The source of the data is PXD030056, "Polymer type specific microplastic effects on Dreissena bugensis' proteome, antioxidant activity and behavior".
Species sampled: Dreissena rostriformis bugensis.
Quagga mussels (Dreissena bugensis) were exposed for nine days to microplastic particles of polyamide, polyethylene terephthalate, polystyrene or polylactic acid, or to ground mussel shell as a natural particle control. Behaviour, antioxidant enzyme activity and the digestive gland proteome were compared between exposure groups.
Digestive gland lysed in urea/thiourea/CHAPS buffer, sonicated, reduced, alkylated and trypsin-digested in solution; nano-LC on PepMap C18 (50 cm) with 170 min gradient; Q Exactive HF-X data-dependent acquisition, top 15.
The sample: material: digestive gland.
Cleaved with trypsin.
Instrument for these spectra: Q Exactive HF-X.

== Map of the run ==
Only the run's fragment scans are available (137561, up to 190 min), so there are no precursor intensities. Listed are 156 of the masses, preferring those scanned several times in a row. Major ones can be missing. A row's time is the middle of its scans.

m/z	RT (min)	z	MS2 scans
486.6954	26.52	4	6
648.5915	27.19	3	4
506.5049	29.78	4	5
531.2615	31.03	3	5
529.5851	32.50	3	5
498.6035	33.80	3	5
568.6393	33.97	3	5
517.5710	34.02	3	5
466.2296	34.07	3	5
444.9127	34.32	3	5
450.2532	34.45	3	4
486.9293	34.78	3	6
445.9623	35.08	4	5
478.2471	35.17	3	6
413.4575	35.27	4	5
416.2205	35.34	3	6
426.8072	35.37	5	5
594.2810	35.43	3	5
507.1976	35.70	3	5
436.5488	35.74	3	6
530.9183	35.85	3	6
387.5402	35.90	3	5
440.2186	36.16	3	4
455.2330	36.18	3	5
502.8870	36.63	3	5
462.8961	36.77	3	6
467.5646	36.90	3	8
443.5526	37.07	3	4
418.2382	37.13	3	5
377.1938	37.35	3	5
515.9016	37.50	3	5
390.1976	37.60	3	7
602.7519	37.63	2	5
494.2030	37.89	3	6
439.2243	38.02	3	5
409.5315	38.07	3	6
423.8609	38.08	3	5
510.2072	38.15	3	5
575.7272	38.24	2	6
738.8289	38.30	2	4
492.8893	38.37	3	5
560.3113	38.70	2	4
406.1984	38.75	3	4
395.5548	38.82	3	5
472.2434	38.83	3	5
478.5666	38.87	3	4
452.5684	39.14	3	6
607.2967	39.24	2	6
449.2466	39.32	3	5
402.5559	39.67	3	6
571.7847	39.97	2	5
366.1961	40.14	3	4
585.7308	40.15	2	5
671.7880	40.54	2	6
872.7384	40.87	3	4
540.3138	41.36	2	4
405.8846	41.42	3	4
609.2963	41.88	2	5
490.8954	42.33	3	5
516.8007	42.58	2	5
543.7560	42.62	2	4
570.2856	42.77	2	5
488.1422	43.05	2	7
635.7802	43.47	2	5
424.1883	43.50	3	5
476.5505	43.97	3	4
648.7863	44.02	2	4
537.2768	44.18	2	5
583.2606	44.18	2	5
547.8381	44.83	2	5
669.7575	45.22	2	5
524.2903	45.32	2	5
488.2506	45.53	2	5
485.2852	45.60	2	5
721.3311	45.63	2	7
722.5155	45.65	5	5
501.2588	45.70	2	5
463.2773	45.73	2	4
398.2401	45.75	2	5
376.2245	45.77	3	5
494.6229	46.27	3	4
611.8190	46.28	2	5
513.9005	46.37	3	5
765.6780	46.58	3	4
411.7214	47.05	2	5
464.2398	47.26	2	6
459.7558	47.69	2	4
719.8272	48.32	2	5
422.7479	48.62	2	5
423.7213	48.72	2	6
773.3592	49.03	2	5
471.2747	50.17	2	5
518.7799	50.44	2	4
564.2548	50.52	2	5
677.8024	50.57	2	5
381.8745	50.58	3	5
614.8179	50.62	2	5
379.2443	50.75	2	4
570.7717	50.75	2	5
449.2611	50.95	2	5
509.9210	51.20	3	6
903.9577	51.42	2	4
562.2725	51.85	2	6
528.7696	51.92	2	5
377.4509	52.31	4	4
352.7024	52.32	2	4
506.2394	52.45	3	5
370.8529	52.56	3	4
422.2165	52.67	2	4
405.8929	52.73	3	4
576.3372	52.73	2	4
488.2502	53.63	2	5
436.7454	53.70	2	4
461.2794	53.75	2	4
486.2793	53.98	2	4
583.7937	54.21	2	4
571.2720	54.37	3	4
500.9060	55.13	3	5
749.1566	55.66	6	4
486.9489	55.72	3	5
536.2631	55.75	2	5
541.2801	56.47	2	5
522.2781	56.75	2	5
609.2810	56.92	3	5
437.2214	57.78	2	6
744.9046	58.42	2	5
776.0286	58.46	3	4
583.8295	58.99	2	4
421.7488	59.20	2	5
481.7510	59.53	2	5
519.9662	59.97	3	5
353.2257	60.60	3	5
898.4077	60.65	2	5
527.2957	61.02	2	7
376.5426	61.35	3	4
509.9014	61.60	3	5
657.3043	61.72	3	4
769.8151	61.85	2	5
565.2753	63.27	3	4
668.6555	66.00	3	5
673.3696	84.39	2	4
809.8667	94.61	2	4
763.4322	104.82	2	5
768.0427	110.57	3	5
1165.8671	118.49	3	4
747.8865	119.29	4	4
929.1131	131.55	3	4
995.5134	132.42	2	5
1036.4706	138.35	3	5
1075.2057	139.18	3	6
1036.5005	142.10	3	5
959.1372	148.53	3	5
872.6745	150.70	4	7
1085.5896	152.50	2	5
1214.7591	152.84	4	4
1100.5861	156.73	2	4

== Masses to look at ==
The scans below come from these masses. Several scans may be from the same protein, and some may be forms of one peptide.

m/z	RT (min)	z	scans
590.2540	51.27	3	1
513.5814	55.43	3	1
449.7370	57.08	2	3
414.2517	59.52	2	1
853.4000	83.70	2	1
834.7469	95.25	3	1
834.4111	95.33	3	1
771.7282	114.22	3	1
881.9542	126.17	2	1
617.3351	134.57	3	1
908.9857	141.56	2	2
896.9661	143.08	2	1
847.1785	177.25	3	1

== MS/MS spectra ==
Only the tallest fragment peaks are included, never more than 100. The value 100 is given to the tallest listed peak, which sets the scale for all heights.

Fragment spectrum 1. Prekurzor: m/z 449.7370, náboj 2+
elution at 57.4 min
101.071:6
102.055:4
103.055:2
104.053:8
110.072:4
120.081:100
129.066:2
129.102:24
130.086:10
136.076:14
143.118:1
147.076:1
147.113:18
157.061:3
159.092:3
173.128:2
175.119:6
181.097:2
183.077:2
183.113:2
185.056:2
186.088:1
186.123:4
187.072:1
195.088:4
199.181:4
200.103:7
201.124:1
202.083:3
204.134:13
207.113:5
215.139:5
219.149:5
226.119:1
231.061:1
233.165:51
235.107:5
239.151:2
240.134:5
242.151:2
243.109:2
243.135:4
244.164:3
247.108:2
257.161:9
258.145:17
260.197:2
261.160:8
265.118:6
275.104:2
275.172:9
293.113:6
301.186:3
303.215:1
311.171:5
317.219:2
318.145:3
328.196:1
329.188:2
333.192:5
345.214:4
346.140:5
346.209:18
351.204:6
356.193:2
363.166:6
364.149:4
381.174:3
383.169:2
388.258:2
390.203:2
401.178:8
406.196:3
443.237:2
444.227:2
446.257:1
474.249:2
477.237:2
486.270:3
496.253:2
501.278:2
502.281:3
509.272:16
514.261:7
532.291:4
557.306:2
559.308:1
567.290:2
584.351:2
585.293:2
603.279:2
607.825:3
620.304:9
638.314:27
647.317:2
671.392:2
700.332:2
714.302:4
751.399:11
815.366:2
Peak assignments: none made
Candidate: none found

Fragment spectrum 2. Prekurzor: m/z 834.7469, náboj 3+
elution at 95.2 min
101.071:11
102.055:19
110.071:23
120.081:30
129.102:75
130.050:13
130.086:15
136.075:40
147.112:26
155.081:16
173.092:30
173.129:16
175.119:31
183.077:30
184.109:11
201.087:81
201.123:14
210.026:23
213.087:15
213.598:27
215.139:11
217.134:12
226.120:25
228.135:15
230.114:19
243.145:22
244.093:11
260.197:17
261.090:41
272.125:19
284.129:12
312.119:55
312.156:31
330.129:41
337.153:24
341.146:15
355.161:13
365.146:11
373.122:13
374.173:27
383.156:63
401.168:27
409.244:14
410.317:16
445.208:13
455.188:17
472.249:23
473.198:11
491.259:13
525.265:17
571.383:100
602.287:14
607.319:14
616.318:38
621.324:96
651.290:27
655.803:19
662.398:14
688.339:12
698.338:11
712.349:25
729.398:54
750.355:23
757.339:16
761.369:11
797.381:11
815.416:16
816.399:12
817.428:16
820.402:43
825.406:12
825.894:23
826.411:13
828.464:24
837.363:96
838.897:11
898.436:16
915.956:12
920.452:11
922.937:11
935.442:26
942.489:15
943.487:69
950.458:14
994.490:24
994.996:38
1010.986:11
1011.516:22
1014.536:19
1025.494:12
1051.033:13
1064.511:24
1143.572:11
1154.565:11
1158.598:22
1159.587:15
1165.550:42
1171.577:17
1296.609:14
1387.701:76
Peak assignments: [(147.112, "y1 +K"), (260.197, "y2 +L"), (571.383, "y5 +PTL"), (943.487, "y8 +PC(+57.02)D"), (472.249, "y8^2"), (1014.536, "y9 +A"), (1143.572, "y10 +E"), (1387.701, "y12 +PF"), (815.416, "y14^2 +NK"), (994.490, "y18^2"), (1051.033, "y19^2 +I"), (201.087, "b2 +EA"), (330.129, "b3 +E"), (401.168, "b4 +A"), (129.102, "y1-H2O"), (130.086, "y1-NH3"), (183.077, "b2-H2O"), (312.119, "b3-H2O"), (383.156, "b4-H2O"), (102.055, "a1"), (173.092, "a2"), (230.114, "internal SAA"), (272.125, "internal AEA"), (374.173, "internal PFE"), (445.208, "internal PFEA"), (120.081, "imm. F"), (994.996, "y18^2 13C")]
Candidate: EAEAISAAENKPFEAPC(+57.02)DPTLLK picked at isotope +1
P(correct): 0.99
Source protein: EDR1/CTR1/ARMC3-like peptidase-like domain-containing protein (DPMN_113434, A0A9D4KHI2, Dreissena polymorpha)

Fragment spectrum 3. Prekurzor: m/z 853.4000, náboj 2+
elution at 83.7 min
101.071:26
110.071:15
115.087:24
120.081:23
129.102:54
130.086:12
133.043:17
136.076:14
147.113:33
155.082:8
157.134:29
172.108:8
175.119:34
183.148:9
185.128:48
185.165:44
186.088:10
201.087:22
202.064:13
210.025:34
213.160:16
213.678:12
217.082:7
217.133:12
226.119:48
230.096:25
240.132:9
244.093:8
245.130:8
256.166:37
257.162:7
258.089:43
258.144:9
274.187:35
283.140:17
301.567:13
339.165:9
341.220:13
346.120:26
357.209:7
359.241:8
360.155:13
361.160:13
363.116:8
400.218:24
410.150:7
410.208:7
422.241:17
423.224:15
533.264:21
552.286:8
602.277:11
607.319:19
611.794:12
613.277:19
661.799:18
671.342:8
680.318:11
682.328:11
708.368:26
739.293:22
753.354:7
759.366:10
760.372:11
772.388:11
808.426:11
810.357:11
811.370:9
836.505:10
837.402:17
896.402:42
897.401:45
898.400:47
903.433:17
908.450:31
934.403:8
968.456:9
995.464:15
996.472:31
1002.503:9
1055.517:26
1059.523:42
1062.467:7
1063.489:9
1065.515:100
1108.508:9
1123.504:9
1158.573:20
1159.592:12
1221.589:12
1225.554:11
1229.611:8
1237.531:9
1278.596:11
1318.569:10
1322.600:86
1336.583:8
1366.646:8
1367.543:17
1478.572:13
Peak assignments: [(175.119, "y1 +R"), (274.187, "y2 +V"), (671.342, "y6"), (772.388, "y7 +T"), (903.433, "y8 +M"), (1002.503, "y9 +V"), (1059.523, "y10 +G"), (1158.573, "y11 +V"), (1229.611, "y12 +A"), (186.088, "b2 +NA"), (346.120, "b3 +C(+57.02)"), (934.403, "b9"), (257.162, "y2-NH3"), (133.043, "imm. C(cam)")]
Candidate: NAC(+57.02)MAVGVMTANPDVR
P(correct): 0.90
Source protein: EDR1/CTR1/ARMC3-like peptidase-like domain-containing protein (DPMN_113434, A0A9D4KHI2, Dreissena polymorpha)

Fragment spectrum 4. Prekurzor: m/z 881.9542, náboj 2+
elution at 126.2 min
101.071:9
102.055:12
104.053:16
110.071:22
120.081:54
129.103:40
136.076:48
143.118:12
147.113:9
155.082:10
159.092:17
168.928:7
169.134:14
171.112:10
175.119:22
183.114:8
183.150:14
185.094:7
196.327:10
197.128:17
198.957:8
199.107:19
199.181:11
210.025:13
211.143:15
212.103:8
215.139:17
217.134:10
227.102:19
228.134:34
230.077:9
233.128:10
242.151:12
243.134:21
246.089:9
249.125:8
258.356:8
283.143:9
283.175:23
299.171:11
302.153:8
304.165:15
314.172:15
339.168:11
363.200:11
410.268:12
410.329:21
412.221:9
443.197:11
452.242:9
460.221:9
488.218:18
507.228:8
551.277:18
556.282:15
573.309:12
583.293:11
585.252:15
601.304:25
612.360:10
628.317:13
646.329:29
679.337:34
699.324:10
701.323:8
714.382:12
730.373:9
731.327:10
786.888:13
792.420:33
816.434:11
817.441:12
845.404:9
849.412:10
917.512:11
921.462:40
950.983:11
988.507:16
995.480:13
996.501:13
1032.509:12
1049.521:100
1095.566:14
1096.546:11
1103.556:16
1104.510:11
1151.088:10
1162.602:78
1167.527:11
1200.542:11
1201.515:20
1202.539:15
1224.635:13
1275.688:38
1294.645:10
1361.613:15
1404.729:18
Peak assignments: [(175.119, "y1 +R"), (363.200, "y3 +ST"), (551.277, "y5 +TS"), (679.337, "y6 +Q"), (792.420, "y7 +I"), (921.462, "y8 +E"), (1049.521, "y9 +Q"), (1162.602, "y10 +L"), (1275.688, "y11 +L"), (1404.729, "y12 +E"), (171.112, "b2 +LG"), (228.134, "b3 +G"), (488.218, "b5 +ME"), (601.304, "b6 +L"), (714.382, "b7 +L"), (583.293, "b6-H2O"), (143.118, "a2"), (460.221, "a5"), (573.309, "a6"), (246.089, "internal GGM"), (101.071, "imm. Q"), (102.055, "imm. E"), (104.053, "imm. M")]
Candidate: LGGMELLQEIQTSSTR
P(correct): 0.99
Source protein: EDR1/CTR1/ARMC3-like peptidase-like domain-containing protein (DPMN_113434, A0A9D4KHI2, Dreissena polymorpha)

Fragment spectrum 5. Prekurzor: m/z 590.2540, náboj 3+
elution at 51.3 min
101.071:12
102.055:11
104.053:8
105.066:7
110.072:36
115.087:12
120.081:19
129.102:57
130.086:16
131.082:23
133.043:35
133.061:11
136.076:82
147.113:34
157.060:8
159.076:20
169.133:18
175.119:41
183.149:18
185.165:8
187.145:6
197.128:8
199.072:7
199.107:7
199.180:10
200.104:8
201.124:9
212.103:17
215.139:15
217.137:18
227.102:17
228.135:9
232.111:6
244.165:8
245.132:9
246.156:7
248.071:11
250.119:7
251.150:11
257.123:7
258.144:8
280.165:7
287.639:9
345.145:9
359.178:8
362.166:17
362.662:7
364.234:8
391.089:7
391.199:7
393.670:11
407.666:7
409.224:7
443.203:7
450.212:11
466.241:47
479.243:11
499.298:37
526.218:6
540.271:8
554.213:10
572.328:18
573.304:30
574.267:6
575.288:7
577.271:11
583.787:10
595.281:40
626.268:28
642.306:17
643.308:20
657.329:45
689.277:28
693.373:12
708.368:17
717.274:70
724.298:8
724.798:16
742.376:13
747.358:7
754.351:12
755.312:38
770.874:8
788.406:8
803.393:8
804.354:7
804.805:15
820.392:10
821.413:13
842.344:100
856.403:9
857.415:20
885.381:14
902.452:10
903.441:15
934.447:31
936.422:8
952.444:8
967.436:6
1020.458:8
Peak assignments: [(175.119, "y1 +R"), (246.156, "y2 +A"), (409.224, "y3 +Y"), (466.241, "y4 +G"), (595.281, "y5 +E"), (755.312, "y6 +C(+57.02)"), (842.344, "y7 +S"), (443.203, "b4"), (717.274, "b7 +GGC(+57.02)"), (407.666, "b8^2 +P"), (577.271, "y5-H2O"), (626.268, "y11-H2O^2"), (689.277, "a7"), (102.055, "imm. E"), (110.072, "imm. H"), (133.043, "imm. C(cam)"), (136.076, "imm. Y")]
Candidate: YAAHGGC(+57.02)PLSC(+57.02)EGYAR
P(correct): 0.99
Source protein: lysozyme (DPMN_007387, A0A9D4MT67, Dreissena polymorpha)

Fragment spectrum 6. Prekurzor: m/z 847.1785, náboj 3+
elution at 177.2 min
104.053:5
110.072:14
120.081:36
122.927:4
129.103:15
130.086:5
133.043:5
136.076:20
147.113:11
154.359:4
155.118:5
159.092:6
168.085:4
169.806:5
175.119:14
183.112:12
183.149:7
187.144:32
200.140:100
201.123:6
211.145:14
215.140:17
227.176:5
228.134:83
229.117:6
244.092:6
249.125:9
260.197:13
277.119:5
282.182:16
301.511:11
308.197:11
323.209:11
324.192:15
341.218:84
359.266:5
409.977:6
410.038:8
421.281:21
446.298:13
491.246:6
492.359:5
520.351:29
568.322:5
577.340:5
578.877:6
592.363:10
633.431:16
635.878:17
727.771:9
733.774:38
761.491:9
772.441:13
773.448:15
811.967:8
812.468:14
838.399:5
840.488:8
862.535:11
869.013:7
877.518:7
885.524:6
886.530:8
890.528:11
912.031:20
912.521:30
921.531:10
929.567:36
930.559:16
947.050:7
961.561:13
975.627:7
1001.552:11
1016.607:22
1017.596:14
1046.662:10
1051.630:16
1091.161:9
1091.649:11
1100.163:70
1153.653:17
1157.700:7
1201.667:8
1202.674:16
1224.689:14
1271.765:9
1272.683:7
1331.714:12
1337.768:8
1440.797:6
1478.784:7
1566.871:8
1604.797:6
Peak assignments: [(147.113, "y1 +K"), (260.197, "y2 +I"), (359.266, "y3 +V"), (446.298, "y4 +S"), (929.567, "y9"), (1016.607, "y10 +S"), (1153.653, "y11 +H"), (577.340, "y11^2"), (1224.689, "y12 +A"), (1337.768, "y13 +L"), (1566.871, "y15 +QT"), (840.488, "y16^2 +I"), (1051.630, "y20^2"), (1100.163, "y21^2 +P"), (733.774, "y21^3"), (228.134, "b2 +NL"), (341.218, "b3 +L"), (761.491, "b7"), (129.103, "y1-H2O"), (130.086, "y1-NH3"), (215.140, "y4-NH3^2"), (568.322, "y11-H2O^2"), (1091.161, "y21-H2O^2"), (1091.649, "y21-NH3^2"), (323.209, "b3-H2O"), (324.192, "b3-NH3"), (200.140, "a2"), (183.112, "internal LS-H2O"), (183.149, "internal LP-CO"), (201.123, "internal LS"), (211.145, "internal LP"), (227.176, "internal LL"), (308.197, "internal LPP"), (421.281, "internal LLPP"), (520.351, "internal PPLLV"), (633.431, "internal PPLLVI"), (110.072, "imm. H")]
Candidate: NLLPPLLVIQTLAHSPTATLSVIK
P(correct): 0.99
Source protein: Vacuolar protein sorting-associated protein 11 homolog (DPMN_115148, A0A9D4KLC5, Dreissena polymorpha)

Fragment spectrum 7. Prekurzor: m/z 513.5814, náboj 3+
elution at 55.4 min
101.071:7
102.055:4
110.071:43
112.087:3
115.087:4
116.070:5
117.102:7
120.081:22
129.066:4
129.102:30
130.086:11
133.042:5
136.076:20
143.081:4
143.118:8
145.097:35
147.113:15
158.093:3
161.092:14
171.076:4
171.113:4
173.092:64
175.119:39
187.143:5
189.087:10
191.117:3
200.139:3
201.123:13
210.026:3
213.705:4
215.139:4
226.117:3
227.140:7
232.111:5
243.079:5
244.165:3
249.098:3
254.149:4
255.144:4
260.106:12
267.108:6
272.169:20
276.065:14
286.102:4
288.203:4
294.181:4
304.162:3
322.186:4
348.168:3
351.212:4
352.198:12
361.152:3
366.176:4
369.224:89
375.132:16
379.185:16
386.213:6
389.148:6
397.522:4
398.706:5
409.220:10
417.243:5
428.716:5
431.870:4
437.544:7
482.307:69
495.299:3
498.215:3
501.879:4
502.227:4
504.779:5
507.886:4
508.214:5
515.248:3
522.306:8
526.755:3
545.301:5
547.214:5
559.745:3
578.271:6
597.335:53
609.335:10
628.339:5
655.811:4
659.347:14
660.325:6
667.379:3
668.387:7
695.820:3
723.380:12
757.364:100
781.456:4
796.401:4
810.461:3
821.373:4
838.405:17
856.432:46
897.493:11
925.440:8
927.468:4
Peak assignments: [(175.119, "y1 +R"), (304.162, "y2 +E"), (417.243, "y3 +L"), (545.301, "y4 +Q"), (659.347, "y5 +N"), (796.401, "y6 +H"), (398.706, "y6^2"), (655.811, "y10^2"), (437.544, "y10^3"), (366.176, "b3 +DLH"), (158.093, "y1-NH3"), (578.271, "y9-H2O^2"), (348.168, "b3-H2O"), (201.123, "a2"), (101.071, "imm. Q"), (102.055, "imm. E"), (110.071, "imm. H"), (112.087, "imm. R-NH3"), (120.081, "imm. F")]
Candidate: DLHETFHNQLER
P(correct): 0.99
Source protein: Vacuolar protein sorting-associated protein 11 homolog (DPMN_115148, A0A9D4KLC5, Dreissena polymorpha)

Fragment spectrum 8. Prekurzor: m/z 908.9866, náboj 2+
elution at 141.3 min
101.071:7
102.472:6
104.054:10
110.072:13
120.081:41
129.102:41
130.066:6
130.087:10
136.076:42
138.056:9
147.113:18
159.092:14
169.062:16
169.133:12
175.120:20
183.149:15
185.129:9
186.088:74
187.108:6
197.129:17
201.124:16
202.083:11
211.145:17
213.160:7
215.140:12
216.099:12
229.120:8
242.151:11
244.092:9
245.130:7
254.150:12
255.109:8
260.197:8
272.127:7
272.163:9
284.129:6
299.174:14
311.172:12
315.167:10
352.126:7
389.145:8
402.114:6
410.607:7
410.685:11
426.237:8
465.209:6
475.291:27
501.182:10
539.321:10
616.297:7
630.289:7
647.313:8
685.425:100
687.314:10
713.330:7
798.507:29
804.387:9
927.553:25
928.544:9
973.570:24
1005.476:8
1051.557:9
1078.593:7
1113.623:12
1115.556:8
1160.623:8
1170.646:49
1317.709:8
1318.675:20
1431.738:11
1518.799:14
Peak assignments: [(147.113, "y1 +K"), (260.197, "y2 +I"), (475.291, "y4 +SQ"), (685.425, "y6 +PI"), (798.507, "y7 +L"), (927.553, "y8 +E"), (1113.623, "y9 +W"), (1170.646, "y10 +G"), (1317.709, "y11 +F"), (1431.738, "y12 +N"), (1518.799, "y13 +S"), (186.088, "b2 +GQ"), (299.174, "b3 +L"), (647.313, "b6 +SNF"), (129.102, "y1-H2O"), (130.087, "y1-NH3"), (169.062, "b2-NH3"), (630.289, "b6-NH3"), (687.314, "b7-NH3"), (183.149, "internal LP-CO"), (201.124, "internal LS"), (202.083, "internal SN"), (211.145, "internal LP"), (216.099, "internal SQ"), (242.151, "internal QL"), (315.167, "internal LSN"), (426.237, "internal PISQ"), (539.321, "internal PISQI"), (101.071, "imm. Q"), (120.081, "imm. F"), (159.092, "imm. W")]
Candidate: GQLSNFGWELPISQIK
P(correct): 0.99
Source protein: EDR1/CTR1/ARMC3-like peptidase-like domain-containing protein (DPMN_113434, A0A9D4KHI2, Dreissena polymorpha)

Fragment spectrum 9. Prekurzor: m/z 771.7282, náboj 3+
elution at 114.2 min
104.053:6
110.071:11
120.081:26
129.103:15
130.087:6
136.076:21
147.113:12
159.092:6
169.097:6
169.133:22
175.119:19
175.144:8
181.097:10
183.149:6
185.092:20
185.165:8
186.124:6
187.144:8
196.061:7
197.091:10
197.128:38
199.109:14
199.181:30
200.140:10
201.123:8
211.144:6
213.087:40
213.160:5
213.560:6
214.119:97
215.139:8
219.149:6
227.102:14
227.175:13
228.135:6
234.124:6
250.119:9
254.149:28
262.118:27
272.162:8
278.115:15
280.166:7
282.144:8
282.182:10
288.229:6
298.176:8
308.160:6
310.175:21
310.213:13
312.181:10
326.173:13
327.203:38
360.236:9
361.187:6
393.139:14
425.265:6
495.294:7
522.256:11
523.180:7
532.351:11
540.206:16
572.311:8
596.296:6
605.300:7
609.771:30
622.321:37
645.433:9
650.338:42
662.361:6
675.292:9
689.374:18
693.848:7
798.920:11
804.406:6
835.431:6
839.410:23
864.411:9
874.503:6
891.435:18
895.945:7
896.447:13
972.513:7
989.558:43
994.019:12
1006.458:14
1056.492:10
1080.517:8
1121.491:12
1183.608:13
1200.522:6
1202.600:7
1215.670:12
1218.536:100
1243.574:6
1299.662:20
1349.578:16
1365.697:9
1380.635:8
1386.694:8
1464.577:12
Peak assignments: none made
Candidate: not identified
Seems to contain ions of: VNIVFNYDMPDDSDTYLHR [z=3] - y1 175.119, b2 214.119, y2 312.181, b3 327.203, y3 425.265, y5 689.374, y7 891.435, y8 1006.458, y9 1121.491, y10 1218.536, y11 1349.578

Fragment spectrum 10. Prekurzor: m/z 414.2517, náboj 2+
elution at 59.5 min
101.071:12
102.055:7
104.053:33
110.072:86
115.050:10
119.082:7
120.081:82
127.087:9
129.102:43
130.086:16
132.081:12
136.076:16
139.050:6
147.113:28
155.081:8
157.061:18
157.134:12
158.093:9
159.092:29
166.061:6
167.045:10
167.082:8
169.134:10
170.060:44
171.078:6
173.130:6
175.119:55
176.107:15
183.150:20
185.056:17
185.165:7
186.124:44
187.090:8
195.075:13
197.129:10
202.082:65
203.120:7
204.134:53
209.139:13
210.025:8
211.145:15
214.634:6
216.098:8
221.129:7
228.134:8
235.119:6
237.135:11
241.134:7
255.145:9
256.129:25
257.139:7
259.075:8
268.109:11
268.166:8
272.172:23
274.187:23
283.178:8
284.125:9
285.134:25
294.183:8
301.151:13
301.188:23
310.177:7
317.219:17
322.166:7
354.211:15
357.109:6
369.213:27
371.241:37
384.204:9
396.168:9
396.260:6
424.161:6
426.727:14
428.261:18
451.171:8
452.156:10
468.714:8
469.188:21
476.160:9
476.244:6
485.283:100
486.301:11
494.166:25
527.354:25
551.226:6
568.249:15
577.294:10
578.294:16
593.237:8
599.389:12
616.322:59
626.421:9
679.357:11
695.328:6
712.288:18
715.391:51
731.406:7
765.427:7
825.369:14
Peak assignments: [(147.113, "y1 +K"), (204.134, "y2 +G"), (317.219, "y3 +L"), (527.354, "y5 +IP"), (626.421, "y6 +V"), (202.082, "b2 +SN"), (301.151, "b3 +V"), (129.102, "y1-H2O"), (130.086, "y1-NH3"), (186.124, "y2-H2O"), (396.260, "y4-H2O"), (185.056, "b2-NH3"), (284.125, "b3-NH3")]
Candidate: SNVIPLGK
P(correct): 0.75
Source protein: EDR1/CTR1/ARMC3-like peptidase-like domain-containing protein (DPMN_113434, A0A9D4KHI2, Dreissena polymorpha), if the peptide is right

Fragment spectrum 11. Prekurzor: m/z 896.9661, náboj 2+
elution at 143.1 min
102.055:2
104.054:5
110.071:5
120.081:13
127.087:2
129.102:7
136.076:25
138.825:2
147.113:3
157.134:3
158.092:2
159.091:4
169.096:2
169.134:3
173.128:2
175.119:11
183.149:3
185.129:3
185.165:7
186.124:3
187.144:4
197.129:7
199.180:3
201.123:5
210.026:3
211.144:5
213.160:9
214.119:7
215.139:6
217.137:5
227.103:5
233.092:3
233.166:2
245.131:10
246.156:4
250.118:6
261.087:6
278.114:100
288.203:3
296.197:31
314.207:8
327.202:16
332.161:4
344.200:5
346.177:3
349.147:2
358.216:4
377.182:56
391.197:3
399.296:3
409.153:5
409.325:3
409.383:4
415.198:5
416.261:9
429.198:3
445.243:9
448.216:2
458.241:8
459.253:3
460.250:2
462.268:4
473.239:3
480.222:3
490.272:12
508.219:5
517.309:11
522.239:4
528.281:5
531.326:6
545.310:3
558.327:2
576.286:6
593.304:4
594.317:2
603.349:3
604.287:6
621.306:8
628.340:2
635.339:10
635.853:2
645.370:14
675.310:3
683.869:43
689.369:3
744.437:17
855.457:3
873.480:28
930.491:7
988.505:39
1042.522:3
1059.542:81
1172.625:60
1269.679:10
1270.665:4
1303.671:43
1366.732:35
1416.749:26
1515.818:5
Peak assignments: none made
Candidate: unknown

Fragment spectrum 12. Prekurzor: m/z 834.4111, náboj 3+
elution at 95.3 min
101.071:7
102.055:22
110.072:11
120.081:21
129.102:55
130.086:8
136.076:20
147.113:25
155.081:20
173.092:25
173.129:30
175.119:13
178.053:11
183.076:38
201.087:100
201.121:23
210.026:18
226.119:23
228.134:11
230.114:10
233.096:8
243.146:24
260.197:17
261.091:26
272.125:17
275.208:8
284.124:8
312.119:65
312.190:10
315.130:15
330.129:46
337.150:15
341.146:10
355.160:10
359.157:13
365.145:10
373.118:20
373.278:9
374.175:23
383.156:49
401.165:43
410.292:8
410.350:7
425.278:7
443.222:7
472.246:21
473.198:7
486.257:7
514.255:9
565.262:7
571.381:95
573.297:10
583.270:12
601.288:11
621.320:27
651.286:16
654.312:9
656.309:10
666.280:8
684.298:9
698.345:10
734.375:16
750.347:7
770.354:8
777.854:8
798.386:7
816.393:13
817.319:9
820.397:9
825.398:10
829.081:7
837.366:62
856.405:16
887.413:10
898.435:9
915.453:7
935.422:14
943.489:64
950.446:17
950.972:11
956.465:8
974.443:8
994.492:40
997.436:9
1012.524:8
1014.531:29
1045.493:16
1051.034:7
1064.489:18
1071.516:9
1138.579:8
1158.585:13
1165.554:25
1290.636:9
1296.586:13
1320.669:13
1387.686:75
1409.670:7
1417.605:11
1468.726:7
Peak assignments: [(147.113, "y1 +K"), (260.197, "y2 +L"), (373.278, "y3 +L"), (571.381, "y5 +PT"), (943.489, "y8 +PC(+57.02)D"), (472.246, "y8^2"), (1014.531, "y9 +A"), (1290.636, "y11 +FE"), (1387.686, "y12 +P"), (915.453, "y16^2"), (950.972, "y17^2 +A"), (994.492, "y18^2 +S"), (1051.034, "y19^2 +I"), (201.087, "b2 +EA"), (330.129, "b3 +E"), (401.165, "b4 +A"), (514.255, "b5 +I"), (601.288, "b6 +S"), (129.102, "y1-H2O"), (130.086, "y1-NH3"), (183.076, "b2-H2O"), (312.119, "b3-H2O"), (383.156, "b4-H2O"), (583.270, "b6-H2O"), (654.312, "b7-H2O"), (102.055, "a1"), (173.092, "a2"), (486.257, "a5"), (173.129, "internal IS-CO"), (201.121, "internal IS"), (230.114, "internal SAA"), (243.146, "internal NK"), (272.125, "internal AEA"), (312.190, "internal PTL"), (315.130, "internal AEN"), (359.157, "internal SAAE"), (373.118, "internal PC(+57.02)D"), (425.278, "internal PTLL"), (443.222, "internal AENK"), (684.298, "internal PC(+57.02)DPTL"), (120.081, "imm. F")]
Candidate: EAEAISAAENKPFEAPC(+57.02)DPTLLK
P(correct): 0.99
Source protein: EDR1/CTR1/ARMC3-like peptidase-like domain-containing protein (DPMN_113434, A0A9D4KHI2, Dreissena polymorpha)

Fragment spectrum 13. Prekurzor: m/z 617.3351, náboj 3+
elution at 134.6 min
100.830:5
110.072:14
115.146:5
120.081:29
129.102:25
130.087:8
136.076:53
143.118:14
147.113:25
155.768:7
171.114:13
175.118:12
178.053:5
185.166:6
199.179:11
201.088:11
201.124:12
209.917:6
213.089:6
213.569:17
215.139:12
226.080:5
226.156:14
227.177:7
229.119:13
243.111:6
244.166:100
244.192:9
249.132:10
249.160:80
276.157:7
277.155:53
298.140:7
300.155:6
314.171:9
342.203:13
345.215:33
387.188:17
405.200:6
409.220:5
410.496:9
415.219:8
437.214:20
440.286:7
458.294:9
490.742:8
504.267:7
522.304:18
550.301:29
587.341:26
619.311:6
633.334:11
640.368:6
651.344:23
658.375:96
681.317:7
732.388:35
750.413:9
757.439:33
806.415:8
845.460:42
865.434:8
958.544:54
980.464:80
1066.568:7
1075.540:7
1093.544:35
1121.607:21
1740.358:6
Peak assignments: [(147.113, "y1 +K"), (244.166, "y2 +P"), (345.215, "y3 +T"), (458.294, "y4 +I"), (587.341, "y5 +E"), (658.375, "y6 +A"), (757.439, "y7 +V"), (171.114, "b2 +GL"), (300.155, "b3 +E"), (437.214, "b4 +H"), (550.301, "b5 +I"), (651.344, "b6 +T"), (750.413, "b7 +V"), (865.434, "b8 +D"), (980.464, "b9 +D"), (490.742, "b9^2"), (1093.544, "b10 +L"), (129.102, "y1-H2O"), (130.087, "y1-NH3"), (226.156, "y2-H2O"), (440.286, "y4-H2O"), (640.368, "y6-H2O"), (633.334, "b6-H2O"), (1075.540, "b10-H2O"), (143.118, "a2"), (409.220, "a4"), (522.304, "a5"), (201.088, "internal AE"), (201.124, "internal TV"), (215.139, "internal IT"), (229.119, "internal DL"), (314.171, "internal AEI"), (415.219, "internal AEIT"), (110.072, "imm. H")]
Candidate: GLEHITVDDLVAEITPK
P(correct): 0.99
Source protein: Transcription and mRNA export factor ENY2 (DPMN_129997, A0A9D4K1G7, Dreissena polymorpha)

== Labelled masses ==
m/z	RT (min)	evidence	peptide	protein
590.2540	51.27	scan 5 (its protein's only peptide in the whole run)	YAAHGGC(+57.02)PLSC(+57.02)EGYAR	lysozyme (A0A9D4MT67) (rests on one peptide)
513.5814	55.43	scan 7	DLHETFHNQLER	Vacuolar protein sorting-associated protein 11 homolog (A0A9D4KLC5)
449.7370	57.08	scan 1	no label	-
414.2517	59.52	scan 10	SNVIPLGK (uncertain)	EDR1/CTR1/ARMC3-like peptidase-like domain-containing protein (A0A9D4KHI2), if the peptide is right
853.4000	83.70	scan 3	NAC(+57.02)MAVGVMTANPDVR	EDR1/CTR1/ARMC3-like peptidase-like domain-containing protein (A0A9D4KHI2)
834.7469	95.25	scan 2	EAEAISAAENKPFEAPC(+57.02)DPTLLK picked at isotope +1	EDR1/CTR1/ARMC3-like peptidase-like domain-containing protein (A0A9D4KHI2)
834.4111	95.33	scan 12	EAEAISAAENKPFEAPC(+57.02)DPTLLK	EDR1/CTR1/ARMC3-like peptidase-like domain-containing protein (A0A9D4KHI2)
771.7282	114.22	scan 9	no label	-
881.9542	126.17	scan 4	LGGMELLQEIQTSSTR	EDR1/CTR1/ARMC3-like peptidase-like domain-containing protein (A0A9D4KHI2)
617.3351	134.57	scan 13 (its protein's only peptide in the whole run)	GLEHITVDDLVAEITPK	Transcription and mRNA export factor ENY2 (A0A9D4K1G7) (rests on one peptide)
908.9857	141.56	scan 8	GQLSNFGWELPISQIK	EDR1/CTR1/ARMC3-like peptidase-like domain-containing protein (A0A9D4KHI2)
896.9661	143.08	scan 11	no label	-
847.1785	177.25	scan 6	NLLPPLLVIQTLAHSPTATLSVIK	Vacuolar protein sorting-associated protein 11 homolog (A0A9D4KLC5)

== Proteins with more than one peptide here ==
- Scans 2, 3, 4, 8 and 12: 4 peptides of EDR1/CTR1/ARMC3-like peptidase-like domain-containing protein (DPMN_113434, A0A9D4KHI2, Dreissena polymorpha). These scans cover residues 86-101, 574-589, 731-753 and 790-805 of its 899 residues. Scan 10 may belong here too.
- Scans 6 and 7: 2 peptides of Vacuolar protein sorting-associated protein 11 homolog (DPMN_115148, A0A9D4KLC5, Dreissena polymorpha). These scans cover residues 741-764 and 872-883 of its 920 residues.